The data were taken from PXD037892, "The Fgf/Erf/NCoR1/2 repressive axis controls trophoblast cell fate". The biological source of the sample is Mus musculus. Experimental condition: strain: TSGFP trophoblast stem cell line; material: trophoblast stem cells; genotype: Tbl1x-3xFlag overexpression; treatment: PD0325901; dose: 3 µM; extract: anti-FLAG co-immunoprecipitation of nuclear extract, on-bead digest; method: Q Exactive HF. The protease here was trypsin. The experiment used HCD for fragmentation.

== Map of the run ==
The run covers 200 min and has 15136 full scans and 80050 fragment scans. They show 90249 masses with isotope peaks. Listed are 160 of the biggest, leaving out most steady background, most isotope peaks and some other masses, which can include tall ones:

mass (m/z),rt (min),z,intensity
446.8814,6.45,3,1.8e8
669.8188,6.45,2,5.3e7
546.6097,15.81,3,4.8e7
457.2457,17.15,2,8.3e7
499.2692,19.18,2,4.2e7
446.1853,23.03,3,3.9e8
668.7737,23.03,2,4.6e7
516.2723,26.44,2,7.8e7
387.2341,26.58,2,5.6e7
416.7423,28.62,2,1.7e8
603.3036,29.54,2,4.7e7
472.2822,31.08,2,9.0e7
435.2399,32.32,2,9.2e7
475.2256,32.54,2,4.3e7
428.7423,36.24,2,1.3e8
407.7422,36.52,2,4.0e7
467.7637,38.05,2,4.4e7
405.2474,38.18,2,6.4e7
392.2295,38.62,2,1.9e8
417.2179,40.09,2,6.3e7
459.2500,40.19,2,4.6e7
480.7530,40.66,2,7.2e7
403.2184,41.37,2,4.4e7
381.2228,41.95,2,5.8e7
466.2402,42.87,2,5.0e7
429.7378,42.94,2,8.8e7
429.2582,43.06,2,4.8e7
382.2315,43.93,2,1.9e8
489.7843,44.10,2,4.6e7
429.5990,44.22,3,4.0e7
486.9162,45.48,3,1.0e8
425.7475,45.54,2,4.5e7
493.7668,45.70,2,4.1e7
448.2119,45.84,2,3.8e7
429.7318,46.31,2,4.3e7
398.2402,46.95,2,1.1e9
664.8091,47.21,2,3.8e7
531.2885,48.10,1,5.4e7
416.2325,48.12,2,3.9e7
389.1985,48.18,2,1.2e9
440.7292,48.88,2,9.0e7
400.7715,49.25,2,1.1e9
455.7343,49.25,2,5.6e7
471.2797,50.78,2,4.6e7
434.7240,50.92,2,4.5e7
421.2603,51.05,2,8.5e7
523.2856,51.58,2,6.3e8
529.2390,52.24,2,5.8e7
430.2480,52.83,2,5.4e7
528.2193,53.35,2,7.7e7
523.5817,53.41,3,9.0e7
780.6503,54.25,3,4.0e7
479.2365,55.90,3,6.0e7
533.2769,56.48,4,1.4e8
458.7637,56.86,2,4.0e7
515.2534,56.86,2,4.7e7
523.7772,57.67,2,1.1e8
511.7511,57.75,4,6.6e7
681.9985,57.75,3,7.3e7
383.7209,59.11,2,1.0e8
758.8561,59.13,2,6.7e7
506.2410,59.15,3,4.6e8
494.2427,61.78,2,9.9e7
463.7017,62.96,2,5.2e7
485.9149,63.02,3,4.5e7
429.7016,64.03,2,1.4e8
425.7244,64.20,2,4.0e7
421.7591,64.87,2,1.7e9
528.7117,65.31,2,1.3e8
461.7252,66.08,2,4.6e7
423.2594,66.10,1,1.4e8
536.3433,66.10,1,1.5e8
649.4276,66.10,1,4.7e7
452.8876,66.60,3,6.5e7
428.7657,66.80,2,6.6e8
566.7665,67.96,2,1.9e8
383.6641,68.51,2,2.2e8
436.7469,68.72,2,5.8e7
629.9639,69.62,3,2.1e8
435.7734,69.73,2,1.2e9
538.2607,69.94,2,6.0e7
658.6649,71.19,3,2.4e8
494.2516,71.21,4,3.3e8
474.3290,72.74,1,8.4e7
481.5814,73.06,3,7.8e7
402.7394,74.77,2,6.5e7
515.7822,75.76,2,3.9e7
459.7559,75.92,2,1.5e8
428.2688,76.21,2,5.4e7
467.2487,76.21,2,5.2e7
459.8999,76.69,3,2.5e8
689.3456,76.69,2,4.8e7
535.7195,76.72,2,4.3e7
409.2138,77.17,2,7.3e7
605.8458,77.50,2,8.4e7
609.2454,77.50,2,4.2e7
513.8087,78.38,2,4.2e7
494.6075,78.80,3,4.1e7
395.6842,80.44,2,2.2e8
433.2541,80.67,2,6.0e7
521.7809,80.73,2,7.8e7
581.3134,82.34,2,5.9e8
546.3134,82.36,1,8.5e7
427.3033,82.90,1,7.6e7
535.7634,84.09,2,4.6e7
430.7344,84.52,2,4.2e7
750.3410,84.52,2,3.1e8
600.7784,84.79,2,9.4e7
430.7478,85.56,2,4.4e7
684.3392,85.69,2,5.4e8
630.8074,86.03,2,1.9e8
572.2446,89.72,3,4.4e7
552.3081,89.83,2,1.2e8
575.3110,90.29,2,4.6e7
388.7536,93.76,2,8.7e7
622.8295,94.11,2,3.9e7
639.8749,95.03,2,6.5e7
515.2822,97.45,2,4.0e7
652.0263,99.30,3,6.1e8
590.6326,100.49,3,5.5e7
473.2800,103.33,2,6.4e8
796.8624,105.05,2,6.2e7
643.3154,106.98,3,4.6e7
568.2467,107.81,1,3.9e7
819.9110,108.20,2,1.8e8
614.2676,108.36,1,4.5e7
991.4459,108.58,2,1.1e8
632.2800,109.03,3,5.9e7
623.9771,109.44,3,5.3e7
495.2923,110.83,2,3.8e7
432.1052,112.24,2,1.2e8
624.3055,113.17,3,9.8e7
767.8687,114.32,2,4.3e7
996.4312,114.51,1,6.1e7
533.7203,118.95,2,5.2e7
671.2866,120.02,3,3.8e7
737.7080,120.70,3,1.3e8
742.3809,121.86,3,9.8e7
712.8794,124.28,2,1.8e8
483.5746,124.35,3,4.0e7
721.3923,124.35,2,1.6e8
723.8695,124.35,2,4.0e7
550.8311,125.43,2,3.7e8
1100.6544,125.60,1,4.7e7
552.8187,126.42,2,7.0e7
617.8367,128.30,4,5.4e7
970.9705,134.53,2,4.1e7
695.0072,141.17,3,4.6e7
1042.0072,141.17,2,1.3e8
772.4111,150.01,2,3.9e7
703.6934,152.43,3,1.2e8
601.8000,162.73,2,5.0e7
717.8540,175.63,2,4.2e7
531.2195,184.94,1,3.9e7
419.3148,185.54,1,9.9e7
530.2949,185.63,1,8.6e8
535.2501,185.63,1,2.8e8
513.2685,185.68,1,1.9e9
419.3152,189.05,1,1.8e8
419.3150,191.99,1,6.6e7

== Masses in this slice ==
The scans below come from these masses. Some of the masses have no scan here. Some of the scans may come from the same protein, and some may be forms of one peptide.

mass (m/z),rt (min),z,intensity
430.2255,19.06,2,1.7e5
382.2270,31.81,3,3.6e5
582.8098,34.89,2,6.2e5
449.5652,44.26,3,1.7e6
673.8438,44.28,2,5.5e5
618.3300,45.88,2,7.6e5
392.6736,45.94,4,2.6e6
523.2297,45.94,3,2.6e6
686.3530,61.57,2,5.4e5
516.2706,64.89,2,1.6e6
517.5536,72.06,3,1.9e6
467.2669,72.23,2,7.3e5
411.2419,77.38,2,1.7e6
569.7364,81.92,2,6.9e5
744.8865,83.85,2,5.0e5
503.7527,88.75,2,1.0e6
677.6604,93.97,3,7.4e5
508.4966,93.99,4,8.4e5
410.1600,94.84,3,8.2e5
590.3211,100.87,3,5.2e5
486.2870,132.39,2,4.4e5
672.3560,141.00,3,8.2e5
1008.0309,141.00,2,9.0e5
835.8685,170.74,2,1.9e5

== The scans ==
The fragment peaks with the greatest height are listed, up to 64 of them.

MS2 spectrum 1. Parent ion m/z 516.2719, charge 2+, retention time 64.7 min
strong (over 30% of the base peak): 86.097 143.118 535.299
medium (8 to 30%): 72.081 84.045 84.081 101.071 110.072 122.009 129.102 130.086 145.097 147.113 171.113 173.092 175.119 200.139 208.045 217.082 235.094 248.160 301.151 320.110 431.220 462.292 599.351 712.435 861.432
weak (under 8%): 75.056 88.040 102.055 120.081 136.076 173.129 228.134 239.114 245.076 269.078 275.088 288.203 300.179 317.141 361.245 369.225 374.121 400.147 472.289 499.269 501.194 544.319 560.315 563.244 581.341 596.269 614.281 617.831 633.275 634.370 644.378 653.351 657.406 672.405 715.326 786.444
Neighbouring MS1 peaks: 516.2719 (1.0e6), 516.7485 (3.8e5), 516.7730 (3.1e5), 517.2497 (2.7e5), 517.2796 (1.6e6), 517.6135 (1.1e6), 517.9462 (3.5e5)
ID: GIC[Methylthio]IHTLTK
Posterior probability: 99%
Peak annotations: [(147.113, "y1"), (248.160, "y2"), (361.245, "y3"), (462.292, "y4"), (599.351, "y5"), (300.179, "y5^2+"), (712.435, "y6"), (861.432, "y7"), (431.220, "y7^2+"), (171.113, "b2"), (320.110, "b3"), (129.102, "y1-H2O"), (130.086, "y1-NH3"), (581.341, "y5-H2O"), (143.118, "a2"), (239.114, "internal-HT"), (400.147, "internal-C[Methylthio]IH"), (501.194, "internal-C[Methylthio]IHT"), (84.081, "immonium K-NH3"), (86.097, "immonium L/I"), (110.072, "immonium H")]
Probable second peptide in the scan: DEEIQQLR/2 at m/z 515.76, with y1 175.119, b2 245.076, y2 288.203, b3 374.121, y4 544.319, y5 657.406, y6 786.444

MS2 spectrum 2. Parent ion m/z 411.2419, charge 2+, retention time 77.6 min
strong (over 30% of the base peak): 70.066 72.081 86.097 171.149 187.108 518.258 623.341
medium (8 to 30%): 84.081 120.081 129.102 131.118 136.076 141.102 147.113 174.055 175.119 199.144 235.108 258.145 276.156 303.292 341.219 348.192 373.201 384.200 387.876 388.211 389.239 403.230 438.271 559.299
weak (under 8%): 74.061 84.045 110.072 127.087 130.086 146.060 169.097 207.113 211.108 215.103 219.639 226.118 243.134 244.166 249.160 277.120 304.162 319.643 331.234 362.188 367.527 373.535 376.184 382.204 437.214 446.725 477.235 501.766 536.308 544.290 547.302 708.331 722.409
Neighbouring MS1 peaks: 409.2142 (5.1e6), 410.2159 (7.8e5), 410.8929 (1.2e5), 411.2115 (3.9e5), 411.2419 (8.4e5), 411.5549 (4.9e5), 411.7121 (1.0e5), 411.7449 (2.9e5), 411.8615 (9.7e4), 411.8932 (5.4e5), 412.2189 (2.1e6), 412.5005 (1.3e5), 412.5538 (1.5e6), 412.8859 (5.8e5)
ID: VVSFLEK
Posterior probability: 99%
Peak annotations: [(147.113, "y1"), (276.156, "y2"), (389.239, "y3"), (536.308, "y4"), (623.341, "y5"), (722.409, "y6"), (199.144, "b2"), (129.102, "y1-H2O"), (130.086, "y1-NH3"), (258.145, "y2-H2O"), (171.149, "a2"), (169.097, "internal-VS-H2O"), (187.108, "internal-VS"), (207.113, "internal-SF-CO"), (235.108, "internal-SF"), (243.134, "internal-LE"), (348.192, "internal-SFL"), (477.235, "internal-SFLE"), (72.081, "immonium V"), (84.045, "immonium E-H2O"), (84.081, "immonium K-NH3"), (86.097, "immonium L/I"), (120.081, "immonium F")]

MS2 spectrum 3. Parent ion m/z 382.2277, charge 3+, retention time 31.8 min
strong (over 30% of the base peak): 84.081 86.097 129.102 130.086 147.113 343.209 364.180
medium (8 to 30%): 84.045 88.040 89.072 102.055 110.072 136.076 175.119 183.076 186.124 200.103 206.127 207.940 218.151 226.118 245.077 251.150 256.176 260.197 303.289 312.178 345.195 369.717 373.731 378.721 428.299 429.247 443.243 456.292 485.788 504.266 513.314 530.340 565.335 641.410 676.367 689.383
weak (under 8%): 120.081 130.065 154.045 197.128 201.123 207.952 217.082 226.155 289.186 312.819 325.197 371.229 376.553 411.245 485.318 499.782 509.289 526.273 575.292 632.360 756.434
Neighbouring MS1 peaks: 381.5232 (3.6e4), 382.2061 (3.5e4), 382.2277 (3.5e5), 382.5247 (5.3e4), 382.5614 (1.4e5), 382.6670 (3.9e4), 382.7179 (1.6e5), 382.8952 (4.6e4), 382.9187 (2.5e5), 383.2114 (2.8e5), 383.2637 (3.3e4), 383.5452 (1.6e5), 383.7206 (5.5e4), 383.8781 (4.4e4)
ID: RVSIGKDELK
Posterior probability: 99%
Peak annotations: [(147.113, "y1"), (260.197, "y2"), (504.266, "y4"), (632.360, "y5"), (689.383, "y6"), (345.195, "y6^2+"), (256.176, "b2"), (343.209, "b3"), (456.292, "b4"), (513.314, "b5"), (641.410, "b6"), (756.434, "b7"), (378.721, "b7^2+"), (443.243, "b8^2+"), (499.782, "b9^2+"), (129.102, "y1-H2O"), (130.086, "y1-NH3"), (371.229, "y3-H2O"), (120.081, "b2-NH3^2+"), (325.197, "b3-H2O"), (369.717, "b7-H2O^2+"), (428.299, "a4"), (485.318, "a5"), (376.553, "precursor-NH3^3+"), (186.124, "internal-GK"), (201.123, "internal-SI"), (217.082, "internal-DE-CO"), (245.077, "internal-DE"), (84.045, "immonium E-H2O"), (84.081, "immonium K-NH3"), (86.097, "immonium L/I"), (88.040, "immonium D"), (102.055, "immonium E")]

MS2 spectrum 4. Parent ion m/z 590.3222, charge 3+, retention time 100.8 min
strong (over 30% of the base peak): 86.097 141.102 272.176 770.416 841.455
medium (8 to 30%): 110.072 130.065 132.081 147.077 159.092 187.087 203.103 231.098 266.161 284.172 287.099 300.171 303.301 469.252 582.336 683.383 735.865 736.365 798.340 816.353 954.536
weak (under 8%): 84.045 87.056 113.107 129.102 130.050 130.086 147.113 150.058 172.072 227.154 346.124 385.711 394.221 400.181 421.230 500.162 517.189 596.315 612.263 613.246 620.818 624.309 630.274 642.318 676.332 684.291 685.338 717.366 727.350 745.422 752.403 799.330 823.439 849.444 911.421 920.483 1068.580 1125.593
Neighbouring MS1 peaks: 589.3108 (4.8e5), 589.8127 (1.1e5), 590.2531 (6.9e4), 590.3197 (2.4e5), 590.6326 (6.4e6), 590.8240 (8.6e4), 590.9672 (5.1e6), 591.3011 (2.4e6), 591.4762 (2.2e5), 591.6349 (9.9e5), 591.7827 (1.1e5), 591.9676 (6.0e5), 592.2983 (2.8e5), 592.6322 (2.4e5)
ID: IWTKDGNLASTLGQHK
Posterior probability: 90%
Peak annotations: [(147.113, "y1"), (284.172, "y2"), (469.252, "y4"), (582.336, "y5"), (683.383, "y6"), (770.416, "y7"), (385.711, "y7^2+"), (841.455, "y8"), (421.230, "y8^2+"), (954.536, "y9"), (1068.580, "y10"), (1125.593, "y11"), (620.818, "y12^2+"), (300.171, "b2"), (129.102, "y1-H2O"), (130.086, "y1-NH3"), (266.161, "y2-H2O"), (394.221, "y3-H2O"), (752.403, "y7-H2O"), (823.439, "y8-H2O"), (272.176, "a2"), (172.072, "internal-GN"), (287.099, "internal-DGN"), (400.181, "internal-DGNL"), (84.045, "immonium Q-NH3"), (86.097, "immonium L/I"), (87.056, "immonium N"), (110.072, "immonium H"), (159.092, "immonium W")]

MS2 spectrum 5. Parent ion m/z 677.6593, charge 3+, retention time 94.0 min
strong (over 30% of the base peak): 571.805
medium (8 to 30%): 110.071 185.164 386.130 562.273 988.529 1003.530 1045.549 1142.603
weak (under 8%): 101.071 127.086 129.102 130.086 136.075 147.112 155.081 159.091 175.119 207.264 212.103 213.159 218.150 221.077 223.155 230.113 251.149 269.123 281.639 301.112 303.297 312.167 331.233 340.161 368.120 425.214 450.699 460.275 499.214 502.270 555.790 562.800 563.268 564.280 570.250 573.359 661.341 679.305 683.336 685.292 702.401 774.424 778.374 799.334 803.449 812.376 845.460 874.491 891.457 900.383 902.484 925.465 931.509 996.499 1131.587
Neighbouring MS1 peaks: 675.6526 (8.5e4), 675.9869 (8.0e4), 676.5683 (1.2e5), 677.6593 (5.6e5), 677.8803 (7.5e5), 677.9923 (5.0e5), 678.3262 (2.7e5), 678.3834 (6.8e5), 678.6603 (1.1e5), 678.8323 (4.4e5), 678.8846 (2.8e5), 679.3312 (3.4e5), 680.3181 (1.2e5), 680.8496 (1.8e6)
ID: C[Methylthio]VHIWNTQTGALVHSYR
Posterior probability: 99%
Peak annotations: [(175.119, "y1"), (425.214, "y3"), (562.273, "y4"), (281.639, "y4^2+"), (661.341, "y5"), (774.424, "y6"), (845.460, "y7"), (902.484, "y8"), (1003.530, "y9"), (502.270, "y9^2+"), (1131.587, "y10"), (386.130, "b3"), (499.214, "b4"), (685.292, "b5"), (799.334, "b6"), (900.383, "b7"), (450.699, "b7^2+"), (368.120, "b3-H2O"), (221.077, "a2"), (212.103, "internal-TGA-H2O"), (230.113, "internal-TGA"), (101.071, "immonium Q"), (110.071, "immonium H"), (136.075, "immonium Y"), (159.091, "immonium W")]

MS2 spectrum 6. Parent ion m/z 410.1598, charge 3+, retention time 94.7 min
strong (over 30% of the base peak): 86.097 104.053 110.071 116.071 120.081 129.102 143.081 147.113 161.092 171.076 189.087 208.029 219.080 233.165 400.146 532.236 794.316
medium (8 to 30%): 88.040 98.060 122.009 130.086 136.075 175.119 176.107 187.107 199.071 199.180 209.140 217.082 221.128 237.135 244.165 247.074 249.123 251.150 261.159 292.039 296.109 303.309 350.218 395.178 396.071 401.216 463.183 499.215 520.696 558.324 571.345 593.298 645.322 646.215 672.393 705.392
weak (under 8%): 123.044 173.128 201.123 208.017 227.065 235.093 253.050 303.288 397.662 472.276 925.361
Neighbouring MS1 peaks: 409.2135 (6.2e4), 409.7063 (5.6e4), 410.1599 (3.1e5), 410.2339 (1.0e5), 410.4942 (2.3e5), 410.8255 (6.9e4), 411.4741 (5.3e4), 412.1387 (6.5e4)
ID: STDMC[Methylthio]IHVC[Methylthio]K
Posterior probability: 99%
Peak annotations: [(147.113, "y1"), (296.109, "y2"), (395.178, "y3"), (532.236, "y4"), (645.322, "y5"), (794.316, "y6"), (397.662, "y6^2+"), (925.361, "y7"), (463.183, "y7^2+"), (520.696, "y8^2+"), (189.087, "b2"), (129.102, "y1-H2O"), (130.086, "y1-NH3"), (171.076, "b2-H2O"), (161.092, "a2"), (350.218, "internal-IHV"), (396.071, "internal-DMC[Methylthio]"), (400.146, "internal-C[Methylthio]IH"), (499.215, "internal-C[Methylthio]IHV"), (86.097, "immonium L/I"), (88.040, "immonium D"), (104.053, "immonium M"), (110.071, "immonium H")]

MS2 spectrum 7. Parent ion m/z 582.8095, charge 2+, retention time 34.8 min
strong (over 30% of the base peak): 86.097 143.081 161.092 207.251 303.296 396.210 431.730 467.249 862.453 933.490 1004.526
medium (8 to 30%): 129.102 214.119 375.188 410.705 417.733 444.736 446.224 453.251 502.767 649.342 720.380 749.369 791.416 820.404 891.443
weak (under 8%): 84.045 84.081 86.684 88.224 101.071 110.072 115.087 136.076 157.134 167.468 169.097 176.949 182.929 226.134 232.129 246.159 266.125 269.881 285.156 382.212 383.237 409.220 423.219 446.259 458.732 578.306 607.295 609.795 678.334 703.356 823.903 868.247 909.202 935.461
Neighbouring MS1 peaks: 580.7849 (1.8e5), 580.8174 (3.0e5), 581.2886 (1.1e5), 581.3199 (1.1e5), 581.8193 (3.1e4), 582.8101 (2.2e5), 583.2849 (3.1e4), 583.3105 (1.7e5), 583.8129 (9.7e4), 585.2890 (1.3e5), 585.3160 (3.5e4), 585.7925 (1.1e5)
ID: LAQQHAAAAAAAA
Posterior probability: 99%
Peak annotations: [(161.092, "y2"), (232.129, "y3"), (578.306, "b5"), (649.342, "b6"), (720.380, "b7"), (791.416, "b8"), (396.210, "b8^2+"), (862.453, "b9"), (431.730, "b9^2+"), (933.490, "b10"), (467.249, "b10^2+"), (1004.526, "b11"), (502.767, "b11^2+"), (143.081, "y2-H2O"), (214.119, "y3-H2O"), (285.156, "y4-H2O"), (703.356, "b7-NH3"), (423.219, "b9-NH3^2+"), (458.732, "b10-NH3^2+"), (157.134, "a2"), (266.125, "internal-QH"), (84.045, "immonium Q-NH3"), (86.097, "immonium L/I"), (101.071, "immonium Q"), (110.072, "immonium H")]

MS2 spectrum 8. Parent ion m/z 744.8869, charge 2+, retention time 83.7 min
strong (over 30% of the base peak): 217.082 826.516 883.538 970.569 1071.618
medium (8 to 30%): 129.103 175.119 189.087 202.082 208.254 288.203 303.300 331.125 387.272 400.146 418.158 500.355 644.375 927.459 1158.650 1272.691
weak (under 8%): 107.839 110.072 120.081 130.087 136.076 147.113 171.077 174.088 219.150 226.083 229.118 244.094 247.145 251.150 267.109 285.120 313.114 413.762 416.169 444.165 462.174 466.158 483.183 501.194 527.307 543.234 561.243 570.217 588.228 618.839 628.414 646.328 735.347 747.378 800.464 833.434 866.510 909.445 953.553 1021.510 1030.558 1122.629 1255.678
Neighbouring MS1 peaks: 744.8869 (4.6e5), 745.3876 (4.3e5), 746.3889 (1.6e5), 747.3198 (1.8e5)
ID: SENSTSGPTQLVLR
Posterior probability: 99%
Peak annotations: [(175.119, "y1"), (288.203, "y2"), (387.272, "y3"), (500.355, "y4"), (628.414, "y5"), (826.516, "y7"), (413.762, "y7^2+"), (883.538, "y8"), (970.569, "y9"), (1071.618, "y10"), (1158.650, "y11"), (1272.691, "y12"), (217.082, "b2"), (331.125, "b3"), (418.158, "b4"), (866.510, "y8-NH3"), (527.307, "y10-H2O^2+"), (313.114, "b3-H2O"), (400.146, "b4-H2O"), (501.194, "b5-H2O"), (588.228, "b6-H2O"), (189.087, "a2"), (174.088, "internal-NS-CO"), (202.082, "internal-NS"), (226.083, "internal-EN-H2O"), (244.094, "internal-EN")]

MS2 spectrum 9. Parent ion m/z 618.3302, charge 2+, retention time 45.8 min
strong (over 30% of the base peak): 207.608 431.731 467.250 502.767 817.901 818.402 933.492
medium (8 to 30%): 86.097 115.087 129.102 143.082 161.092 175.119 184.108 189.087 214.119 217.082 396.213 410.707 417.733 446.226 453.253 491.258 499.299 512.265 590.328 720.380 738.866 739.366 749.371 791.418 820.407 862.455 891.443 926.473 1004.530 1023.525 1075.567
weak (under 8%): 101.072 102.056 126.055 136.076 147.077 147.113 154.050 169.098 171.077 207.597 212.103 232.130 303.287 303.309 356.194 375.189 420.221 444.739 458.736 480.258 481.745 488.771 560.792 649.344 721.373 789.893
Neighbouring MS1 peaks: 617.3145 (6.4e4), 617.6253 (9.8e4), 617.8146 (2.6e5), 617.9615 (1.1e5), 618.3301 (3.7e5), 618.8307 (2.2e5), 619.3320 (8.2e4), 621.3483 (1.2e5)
Relative to scan 7, the neutral mass is about 71.04 Da heavier. The peaks in common include scan 7's b9, b9^2+, b10, b10^2+, b11, b11^2+, y2 and y3.
ID: LAQQHAAAAAAAAA
Posterior probability: 99%
Peak annotations: [(161.092, "y2"), (232.130, "y3"), (649.344, "b6"), (720.380, "b7"), (791.418, "b8"), (396.213, "b8^2+"), (862.455, "b9"), (431.731, "b9^2+"), (933.492, "b10"), (467.250, "b10^2+"), (1004.530, "b11"), (502.767, "b11^2+"), (1075.567, "b12"), (143.082, "y2-H2O"), (214.119, "y3-H2O"), (458.736, "b10-NH3^2+"), (86.097, "immonium L/I"), (101.072, "immonium Q")]

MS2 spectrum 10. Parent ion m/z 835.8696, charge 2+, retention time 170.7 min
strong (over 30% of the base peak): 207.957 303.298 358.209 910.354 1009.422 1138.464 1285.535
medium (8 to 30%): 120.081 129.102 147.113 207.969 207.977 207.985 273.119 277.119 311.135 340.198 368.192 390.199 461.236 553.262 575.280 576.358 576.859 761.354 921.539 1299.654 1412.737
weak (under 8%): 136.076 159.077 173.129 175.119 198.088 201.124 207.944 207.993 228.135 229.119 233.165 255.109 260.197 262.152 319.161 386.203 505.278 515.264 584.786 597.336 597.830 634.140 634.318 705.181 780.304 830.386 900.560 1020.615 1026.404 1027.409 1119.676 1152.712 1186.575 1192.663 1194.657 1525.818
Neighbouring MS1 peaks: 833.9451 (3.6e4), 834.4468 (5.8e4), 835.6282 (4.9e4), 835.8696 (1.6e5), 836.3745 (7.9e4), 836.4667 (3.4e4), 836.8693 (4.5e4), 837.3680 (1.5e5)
ID: GTGGIFEVC[Methylthio]WNAAGDK
Posterior probability: 99%
Peak annotations: [(147.113, "y1"), (319.161, "y3"), (390.199, "y4"), (461.236, "y5"), (575.280, "y6"), (761.354, "y7"), (910.354, "y8"), (1009.422, "y9"), (1138.464, "y10"), (1285.535, "y11"), (159.077, "b2"), (273.119, "b4"), (386.203, "b5"), (129.102, "y1-H2O"), (198.088, "b3-H2O"), (255.109, "b4-H2O"), (368.192, "b5-H2O"), (515.264, "b6-H2O"), (358.209, "a5"), (201.124, "internal-EV-CO"), (228.135, "internal-GGI"), (229.119, "internal-EV"), (277.119, "internal-FE"), (120.081, "immonium F")]

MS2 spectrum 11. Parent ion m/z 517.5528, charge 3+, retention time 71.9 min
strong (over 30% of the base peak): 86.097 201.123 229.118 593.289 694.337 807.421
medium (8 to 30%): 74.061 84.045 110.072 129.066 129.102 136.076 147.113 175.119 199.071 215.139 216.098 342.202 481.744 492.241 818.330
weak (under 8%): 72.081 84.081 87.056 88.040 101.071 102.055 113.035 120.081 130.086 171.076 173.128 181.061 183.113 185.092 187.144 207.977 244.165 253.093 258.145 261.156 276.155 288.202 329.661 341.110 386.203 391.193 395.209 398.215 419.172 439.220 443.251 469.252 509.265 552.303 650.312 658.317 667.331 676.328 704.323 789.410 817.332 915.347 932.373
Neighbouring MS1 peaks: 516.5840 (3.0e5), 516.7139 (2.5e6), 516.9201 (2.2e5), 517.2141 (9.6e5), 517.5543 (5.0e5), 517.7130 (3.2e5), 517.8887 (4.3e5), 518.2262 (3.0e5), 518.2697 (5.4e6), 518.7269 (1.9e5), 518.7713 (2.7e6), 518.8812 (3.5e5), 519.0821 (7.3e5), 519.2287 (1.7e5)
ID: [Gln->pyro-Glu]-QDNC[Methylthio]VHDLQAHNK
Posterior probability: 98%
Peak annotations: [(147.113, "y1"), (74.061, "y1^2+"), (261.156, "y2"), (398.215, "y3"), (469.252, "y4"), (481.744, "y8^2+"), (341.110, "b3"), (129.102, "y1-H2O"), (130.086, "y1-NH3"), (84.045, "a1"), (199.071, "a2"), (72.081, "immonium V"), (84.081, "immonium K-NH3"), (86.097, "immonium L/I"), (87.056, "immonium N"), (88.040, "immonium D"), (101.071, "immonium Q"), (110.072, "immonium H")]

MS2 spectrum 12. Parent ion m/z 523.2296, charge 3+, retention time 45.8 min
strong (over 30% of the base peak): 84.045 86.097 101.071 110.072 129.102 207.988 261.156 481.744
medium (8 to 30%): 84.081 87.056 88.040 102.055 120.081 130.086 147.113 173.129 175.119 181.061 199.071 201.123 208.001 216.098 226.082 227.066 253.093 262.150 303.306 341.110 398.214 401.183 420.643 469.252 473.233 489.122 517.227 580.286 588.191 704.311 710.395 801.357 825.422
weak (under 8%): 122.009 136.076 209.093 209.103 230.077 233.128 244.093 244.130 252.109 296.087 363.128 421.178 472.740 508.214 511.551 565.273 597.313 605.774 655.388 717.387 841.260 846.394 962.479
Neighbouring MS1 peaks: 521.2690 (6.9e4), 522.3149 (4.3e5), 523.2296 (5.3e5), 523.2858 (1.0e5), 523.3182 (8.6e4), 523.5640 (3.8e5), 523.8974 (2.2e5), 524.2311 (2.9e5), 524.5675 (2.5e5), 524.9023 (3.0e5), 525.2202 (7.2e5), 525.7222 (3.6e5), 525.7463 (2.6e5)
Against scan 11, this peptide measures about 17.03 Da heavier. The peaks in common include scan 11's y1, y2, y3, y4 and y8^2+.
ID: QDNC[Methylthio]VHDLQAHNK
Posterior probability: 99%
Peak annotations: [(147.113, "y1"), (261.156, "y2"), (398.214, "y3"), (469.252, "y4"), (597.313, "y5"), (710.395, "y6"), (825.422, "y7"), (962.479, "y8"), (481.744, "y8^2+"), (605.774, "y10^2+"), (244.093, "b2"), (129.102, "y1-H2O"), (130.086, "y1-NH3"), (244.130, "y2-NH3"), (580.286, "y5-NH3"), (472.740, "y8-H2O^2+"), (473.233, "y8-NH3^2+"), (226.082, "b2-H2O"), (227.066, "b2-NH3"), (341.110, "b3-NH3"), (489.122, "b4-H2O"), (588.191, "b5-H2O"), (363.128, "b6-H2O^2+"), (841.260, "b7-NH3"), (420.643, "b7-H2O^2+"), (101.071, "a1"), (216.098, "a2"), (517.227, "precursor-H2O^3+"), (209.103, "internal-AH"), (230.077, "internal-DN"), (252.109, "internal-HN"), (253.093, "internal-HD"), (84.045, "immonium Q-NH3"), (84.081, "immonium K-NH3"), (86.097, "immonium L/I"), (87.056, "immonium N"), (88.040, "immonium D"), (110.072, "immonium H")]

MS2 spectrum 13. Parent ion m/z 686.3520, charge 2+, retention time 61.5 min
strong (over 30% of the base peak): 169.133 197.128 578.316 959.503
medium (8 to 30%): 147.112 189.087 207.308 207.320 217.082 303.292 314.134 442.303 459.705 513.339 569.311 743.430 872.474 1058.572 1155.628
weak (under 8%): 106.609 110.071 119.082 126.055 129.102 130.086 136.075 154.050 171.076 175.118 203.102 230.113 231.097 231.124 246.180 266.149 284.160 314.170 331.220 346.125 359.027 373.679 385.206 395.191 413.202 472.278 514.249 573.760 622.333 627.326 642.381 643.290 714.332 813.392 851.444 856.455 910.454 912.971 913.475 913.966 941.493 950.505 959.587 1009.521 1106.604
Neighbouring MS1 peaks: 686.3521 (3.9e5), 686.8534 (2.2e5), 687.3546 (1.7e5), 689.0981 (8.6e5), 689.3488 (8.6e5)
ID: SEPVSETEAPVVK
Posterior probability: 99%
Peak annotations: [(147.112, "y1"), (246.180, "y2"), (442.303, "y4"), (513.339, "y5"), (642.381, "y6"), (743.430, "y7"), (872.474, "y8"), (959.503, "y9"), (1058.572, "y10"), (1155.628, "y11"), (578.316, "y11^2+"), (217.082, "b2"), (314.134, "b3"), (413.202, "b4"), (129.102, "y1-H2O"), (130.086, "y1-NH3"), (941.493, "y9-H2O"), (569.311, "y11-H2O^2+"), (395.191, "b4-H2O"), (189.087, "a2"), (385.206, "a4"), (169.133, "internal-PV-CO"), (197.128, "internal-PV"), (203.102, "internal-ET-CO"), (231.097, "internal-ET"), (266.149, "internal-PVS-H2O"), (284.160, "internal-PVS"), (514.249, "internal-PVSET"), (643.290, "internal-PVSETE")]

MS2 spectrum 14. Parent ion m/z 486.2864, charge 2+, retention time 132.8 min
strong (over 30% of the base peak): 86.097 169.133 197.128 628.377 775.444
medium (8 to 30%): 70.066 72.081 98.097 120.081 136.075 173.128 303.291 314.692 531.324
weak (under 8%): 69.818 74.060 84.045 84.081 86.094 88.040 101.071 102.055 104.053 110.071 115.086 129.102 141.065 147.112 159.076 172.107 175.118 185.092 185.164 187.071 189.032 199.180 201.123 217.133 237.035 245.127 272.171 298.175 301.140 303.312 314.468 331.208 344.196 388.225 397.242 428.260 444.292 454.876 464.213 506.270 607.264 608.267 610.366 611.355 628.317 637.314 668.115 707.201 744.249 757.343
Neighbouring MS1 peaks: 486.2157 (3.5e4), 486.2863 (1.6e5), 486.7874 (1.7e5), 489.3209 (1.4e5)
ID: unknown

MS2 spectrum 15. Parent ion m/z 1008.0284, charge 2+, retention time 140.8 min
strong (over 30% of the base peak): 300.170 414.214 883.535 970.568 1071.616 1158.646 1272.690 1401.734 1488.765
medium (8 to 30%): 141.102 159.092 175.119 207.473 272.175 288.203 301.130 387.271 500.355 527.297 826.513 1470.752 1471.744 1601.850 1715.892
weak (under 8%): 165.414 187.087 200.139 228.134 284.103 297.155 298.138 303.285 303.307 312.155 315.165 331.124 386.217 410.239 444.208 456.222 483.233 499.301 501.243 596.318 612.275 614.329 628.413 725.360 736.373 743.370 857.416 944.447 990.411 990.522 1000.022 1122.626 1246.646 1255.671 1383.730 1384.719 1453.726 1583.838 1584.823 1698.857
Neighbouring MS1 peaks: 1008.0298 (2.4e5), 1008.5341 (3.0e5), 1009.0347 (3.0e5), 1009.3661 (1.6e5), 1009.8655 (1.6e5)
Against scan 8, the neutral mass is about 526.28 Da heavier. The peaks in common include that scan's y4, y5, y7, y8, y9, y10, y11 and y12. Moved by the same mass: scan 8's b2 to 743.370 (b6 here), b3 to 857.416 (b7 here), b4 to 944.447 (b8 here).
ID: IWNLSENSTSGPTQLVLR
Posterior probability: 99%
Peak annotations: [(175.119, "y1"), (288.203, "y2"), (387.271, "y3"), (500.355, "y4"), (628.413, "y5"), (826.513, "y7"), (883.535, "y8"), (970.568, "y9"), (1071.616, "y10"), (1158.646, "y11"), (1272.690, "y12"), (1401.734, "y13"), (1488.765, "y14"), (1601.850, "y15"), (1715.892, "y16"), (300.170, "b2"), (414.214, "b3"), (527.297, "b4"), (614.329, "b5"), (743.370, "b6"), (857.416, "b7"), (944.447, "b8"), (1255.671, "y12-NH3"), (1383.730, "y13-H2O"), (1470.752, "y14-H2O"), (1471.744, "y14-NH3"), (736.373, "y14-NH3^2+"), (1583.838, "y15-H2O"), (1584.823, "y15-NH3"), (1698.857, "y16-NH3"), (596.318, "b5-H2O"), (725.360, "b6-H2O"), (272.175, "a2"), (386.217, "a3"), (499.301, "a4"), (200.139, "internal-NL-CO"), (228.134, "internal-NL"), (297.155, "internal-NLS-H2O"), (301.130, "internal-WN"), (315.165, "internal-NLS"), (331.124, "internal-SEN"), (444.208, "internal-NLSE"), (501.243, "internal-WNLS"), (159.092, "immonium W")]

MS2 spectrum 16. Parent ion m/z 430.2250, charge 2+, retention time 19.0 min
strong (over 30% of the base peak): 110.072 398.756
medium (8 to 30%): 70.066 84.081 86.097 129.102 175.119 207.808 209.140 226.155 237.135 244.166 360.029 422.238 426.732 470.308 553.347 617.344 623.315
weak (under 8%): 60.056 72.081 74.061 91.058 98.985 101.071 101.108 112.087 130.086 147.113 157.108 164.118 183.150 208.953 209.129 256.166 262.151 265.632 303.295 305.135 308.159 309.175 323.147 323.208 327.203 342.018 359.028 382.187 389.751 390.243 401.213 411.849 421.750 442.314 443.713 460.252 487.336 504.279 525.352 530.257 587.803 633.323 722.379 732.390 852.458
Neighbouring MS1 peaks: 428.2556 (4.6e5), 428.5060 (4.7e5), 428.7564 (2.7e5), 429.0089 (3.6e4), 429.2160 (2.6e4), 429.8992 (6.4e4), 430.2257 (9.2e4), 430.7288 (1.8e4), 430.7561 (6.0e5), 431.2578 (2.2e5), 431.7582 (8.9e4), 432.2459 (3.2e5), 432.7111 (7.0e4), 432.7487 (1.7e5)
ID: HVYVADR
Posterior probability: 95%
Peak annotations: [(175.119, "y1"), (460.252, "y4"), (623.315, "y5"), (722.379, "y6"), (237.135, "b2"), (157.108, "y1-H2O"), (382.187, "b3-H2O"), (209.140, "a2"), (72.081, "immonium V"), (110.072, "immonium H"), (112.087, "immonium R-NH3")]

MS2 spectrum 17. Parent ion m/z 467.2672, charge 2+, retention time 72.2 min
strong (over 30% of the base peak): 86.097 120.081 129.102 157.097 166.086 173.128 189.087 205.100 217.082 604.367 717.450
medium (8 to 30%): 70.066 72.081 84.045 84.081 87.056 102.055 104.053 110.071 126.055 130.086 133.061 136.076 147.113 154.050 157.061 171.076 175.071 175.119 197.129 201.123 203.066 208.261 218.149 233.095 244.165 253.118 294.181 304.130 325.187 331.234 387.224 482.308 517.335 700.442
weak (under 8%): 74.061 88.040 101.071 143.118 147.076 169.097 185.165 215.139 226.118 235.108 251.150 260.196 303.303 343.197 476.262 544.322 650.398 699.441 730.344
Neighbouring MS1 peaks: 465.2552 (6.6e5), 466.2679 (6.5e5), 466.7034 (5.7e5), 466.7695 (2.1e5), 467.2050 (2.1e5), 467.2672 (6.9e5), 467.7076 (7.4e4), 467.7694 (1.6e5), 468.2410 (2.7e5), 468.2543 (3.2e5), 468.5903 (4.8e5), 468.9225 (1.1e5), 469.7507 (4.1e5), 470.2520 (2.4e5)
ID: SEISSVLAK
Posterior probability: 99%
Peak annotations: [(147.113, "y1"), (218.149, "y2"), (331.234, "y3"), (517.335, "y5"), (604.367, "y6"), (717.450, "y7"), (217.082, "b2"), (129.102, "y1-H2O"), (130.086, "y1-NH3"), (201.123, "y2-NH3"), (699.441, "y7-H2O"), (189.087, "a2"), (387.224, "internal-ISSV"), (72.081, "immonium V"), (84.045, "immonium E-H2O"), (84.081, "immonium K-NH3"), (86.097, "immonium L/I"), (102.055, "immonium E")]

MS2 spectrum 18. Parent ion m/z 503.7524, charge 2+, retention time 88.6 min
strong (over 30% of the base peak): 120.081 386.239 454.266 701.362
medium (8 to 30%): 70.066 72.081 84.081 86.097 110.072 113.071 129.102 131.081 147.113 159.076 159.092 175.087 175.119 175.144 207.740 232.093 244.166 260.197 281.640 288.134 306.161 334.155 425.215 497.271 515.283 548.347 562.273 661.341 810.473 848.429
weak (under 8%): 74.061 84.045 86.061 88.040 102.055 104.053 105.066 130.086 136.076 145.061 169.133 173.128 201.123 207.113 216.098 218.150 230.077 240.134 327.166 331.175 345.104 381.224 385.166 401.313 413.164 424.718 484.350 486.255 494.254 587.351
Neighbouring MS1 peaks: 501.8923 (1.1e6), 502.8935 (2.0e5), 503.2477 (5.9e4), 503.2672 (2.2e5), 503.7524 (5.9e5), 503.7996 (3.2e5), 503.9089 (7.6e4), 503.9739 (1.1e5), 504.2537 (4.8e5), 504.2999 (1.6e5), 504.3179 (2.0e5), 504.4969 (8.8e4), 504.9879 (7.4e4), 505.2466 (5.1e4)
ID: GTFWEPAAK
Posterior probability: 99%
Peak annotations: [(147.113, "y1"), (218.150, "y2"), (386.239, "y4"), (515.283, "y5"), (701.362, "y6"), (848.429, "y7"), (424.718, "y7^2+"), (159.076, "b2"), (129.102, "y1-H2O"), (130.086, "y1-NH3"), (201.123, "y2-NH3"), (497.271, "y5-H2O"), (288.134, "b3-H2O"), (131.081, "a2"), (240.134, "internal-PAA"), (306.161, "internal-FW-CO"), (334.155, "internal-FW"), (70.066, "immonium P"), (74.061, "immonium T"), (84.045, "immonium E-H2O"), (84.081, "immonium K-NH3"), (102.055, "immonium E"), (120.081, "immonium F"), (159.092, "immonium W")]

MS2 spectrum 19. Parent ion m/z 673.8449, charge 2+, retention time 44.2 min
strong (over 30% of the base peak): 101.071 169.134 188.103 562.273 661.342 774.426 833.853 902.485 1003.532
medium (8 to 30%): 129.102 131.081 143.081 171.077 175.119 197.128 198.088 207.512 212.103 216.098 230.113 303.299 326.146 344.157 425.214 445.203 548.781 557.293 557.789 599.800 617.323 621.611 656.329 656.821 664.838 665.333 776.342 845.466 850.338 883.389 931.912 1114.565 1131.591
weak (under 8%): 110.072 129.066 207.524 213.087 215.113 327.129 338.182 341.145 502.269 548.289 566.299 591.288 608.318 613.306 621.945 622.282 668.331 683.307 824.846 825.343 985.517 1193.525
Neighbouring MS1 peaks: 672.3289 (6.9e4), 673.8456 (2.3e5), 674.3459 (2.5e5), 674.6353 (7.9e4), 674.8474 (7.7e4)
Relative to scan 5, the neutral mass is about 684.28 Da lighter. The peaks in common include scan 5's y4, y5, y6, y7, y8, y9, y9^2+ and y10. Moved by the same mass: that scan's b7 to 216.098 (b2 here).
ID: NTQTGALVHSYR
Posterior probability: 99%
Peak annotations: [(175.119, "y1"), (338.182, "y2"), (425.214, "y3"), (562.273, "y4"), (661.342, "y5"), (774.426, "y6"), (845.466, "y7"), (902.485, "y8"), (1003.532, "y9"), (502.269, "y9^2+"), (1131.591, "y10"), (566.299, "y10^2+"), (216.098, "b2"), (344.157, "b3"), (445.203, "b4"), (985.517, "y9-H2O"), (1114.565, "y10-NH3"), (557.293, "y10-H2O^2+"), (557.789, "y10-NH3^2+"), (198.088, "b2-H2O"), (326.146, "b3-H2O"), (327.129, "b3-NH3"), (668.331, "b7-H2O"), (188.103, "a2"), (664.838, "precursor-H2O^2+"), (665.333, "precursor-NH3^2+"), (129.066, "internal-GA"), (212.103, "internal-TQ-H2O"), (230.113, "internal-TQ"), (101.071, "immonium Q"), (110.072, "immonium H")]

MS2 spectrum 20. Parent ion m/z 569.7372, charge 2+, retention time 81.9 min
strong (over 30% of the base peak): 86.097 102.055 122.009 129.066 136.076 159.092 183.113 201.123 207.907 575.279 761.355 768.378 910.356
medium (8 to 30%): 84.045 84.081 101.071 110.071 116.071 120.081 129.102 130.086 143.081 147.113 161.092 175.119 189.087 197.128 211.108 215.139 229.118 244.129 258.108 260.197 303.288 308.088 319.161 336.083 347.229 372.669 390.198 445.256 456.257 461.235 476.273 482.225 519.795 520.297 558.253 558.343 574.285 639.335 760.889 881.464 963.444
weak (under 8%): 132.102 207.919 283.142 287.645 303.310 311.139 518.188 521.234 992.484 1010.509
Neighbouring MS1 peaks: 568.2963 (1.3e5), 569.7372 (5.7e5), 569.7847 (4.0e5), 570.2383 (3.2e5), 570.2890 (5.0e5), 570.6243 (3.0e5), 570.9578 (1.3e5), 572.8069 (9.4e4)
Against scan 10, this peptide measures about 532.26 Da lighter. Shared peaks include scan 10's y1, y3, y4, y5, y6, y7 and y8.
ID: EVC[Methylthio]WNAAGDK
Posterior probability: 99%
Peak annotations: [(147.113, "y1"), (319.161, "y3"), (390.198, "y4"), (461.235, "y5"), (575.279, "y6"), (761.355, "y7"), (910.356, "y8"), (229.118, "b2"), (129.102, "y1-H2O"), (130.086, "y1-NH3"), (244.129, "y2-H2O"), (558.253, "y6-NH3"), (372.669, "y7-NH3^2+"), (211.108, "b2-H2O"), (102.055, "a1"), (201.123, "a2"), (101.071, "internal-AG-CO"), (129.066, "internal-AG"), (143.081, "internal-AA"), (308.088, "internal-C[Methylthio]W-CO"), (336.083, "internal-C[Methylthio]W"), (84.045, "immonium E-H2O"), (84.081, "immonium K-NH3"), (159.092, "immonium W")]

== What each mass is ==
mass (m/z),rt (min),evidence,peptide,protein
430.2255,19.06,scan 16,HVYVADR,Plekha5
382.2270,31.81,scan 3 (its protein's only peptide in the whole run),RVSIGKDELK,Nelfcd (rests on one peptide)
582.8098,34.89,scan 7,LAQQHAAAAAAAA,Tbl1xr1
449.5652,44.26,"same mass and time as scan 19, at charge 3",NTQTGALVHSYR,Tbl1xr1
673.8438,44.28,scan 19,NTQTGALVHSYR,Tbl1xr1
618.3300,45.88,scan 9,LAQQHAAAAAAAAA,Tbl1xr1
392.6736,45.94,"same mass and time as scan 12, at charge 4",QDNC[Methylthio]VHDLQAHNK,Tbl1xr1
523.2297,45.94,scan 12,QDNC[Methylthio]VHDLQAHNK,Tbl1xr1
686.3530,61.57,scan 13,SEPVSETEAPVVK,Plekha5
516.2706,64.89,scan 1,GIC[Methylthio]IHTLTK,Tbl1xr1
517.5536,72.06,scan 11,[Gln->pyro-Glu]-QDNC[Methylthio]VHDLQAHNK,Tbl1xr1
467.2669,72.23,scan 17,SEISSVLAK,Ddx31
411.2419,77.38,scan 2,VVSFLEK,Firrm
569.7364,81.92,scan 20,EVC[Methylthio]WNAAGDK,Tbl1xr1
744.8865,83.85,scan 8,SENSTSGPTQLVLR,Tbl1xr1
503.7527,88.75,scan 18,GTFWEPAAK,Firrm
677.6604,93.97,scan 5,C[Methylthio]VHIWNTQTGALVHSYR,Tbl1xr1
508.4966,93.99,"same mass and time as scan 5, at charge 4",C[Methylthio]VHIWNTQTGALVHSYR,Tbl1xr1
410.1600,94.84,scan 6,STDMC[Methylthio]IHVC[Methylthio]K,Tbl1xr1
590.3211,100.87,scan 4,IWTKDGNLASTLGQHK,Tbl1xr1
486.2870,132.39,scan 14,not assigned,-
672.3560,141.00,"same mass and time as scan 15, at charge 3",IWNLSENSTSGPTQLVLR,Tbl1xr1
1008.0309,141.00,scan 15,IWNLSENSTSGPTQLVLR,Tbl1xr1
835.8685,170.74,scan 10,GTGGIFEVC[Methylthio]WNAAGDK,Tbl1xr1

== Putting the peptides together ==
- Scans 1, 4, 5, 6, 7, 8, 9, 10, 11, 12, 15, 19 and 20: 12 peptides of F-box-like/WD repeat-containing protein TBL1XR1 (Tbl1xr1, Q8BHJ5). These scans cover residues 103-116, 195-212, 251-266, 326-335, 380-392, 432-440 and 465-497 of its 514 residues.
- Scans 2 and 18: 2 peptides of FIGNL1-interacting regulator of recombination and mitosis (Firrm, Q3TQQ9). These scans cover residues 793-799 and 819-827 of its 903 residues.
- Scans 13 and 16: 2 peptides of Pleckstrin homology domain containing, family A member 5 (Plekha5, E9Q6H8). These scans cover residues 594-600 and 994-1006 of its 1269 residues.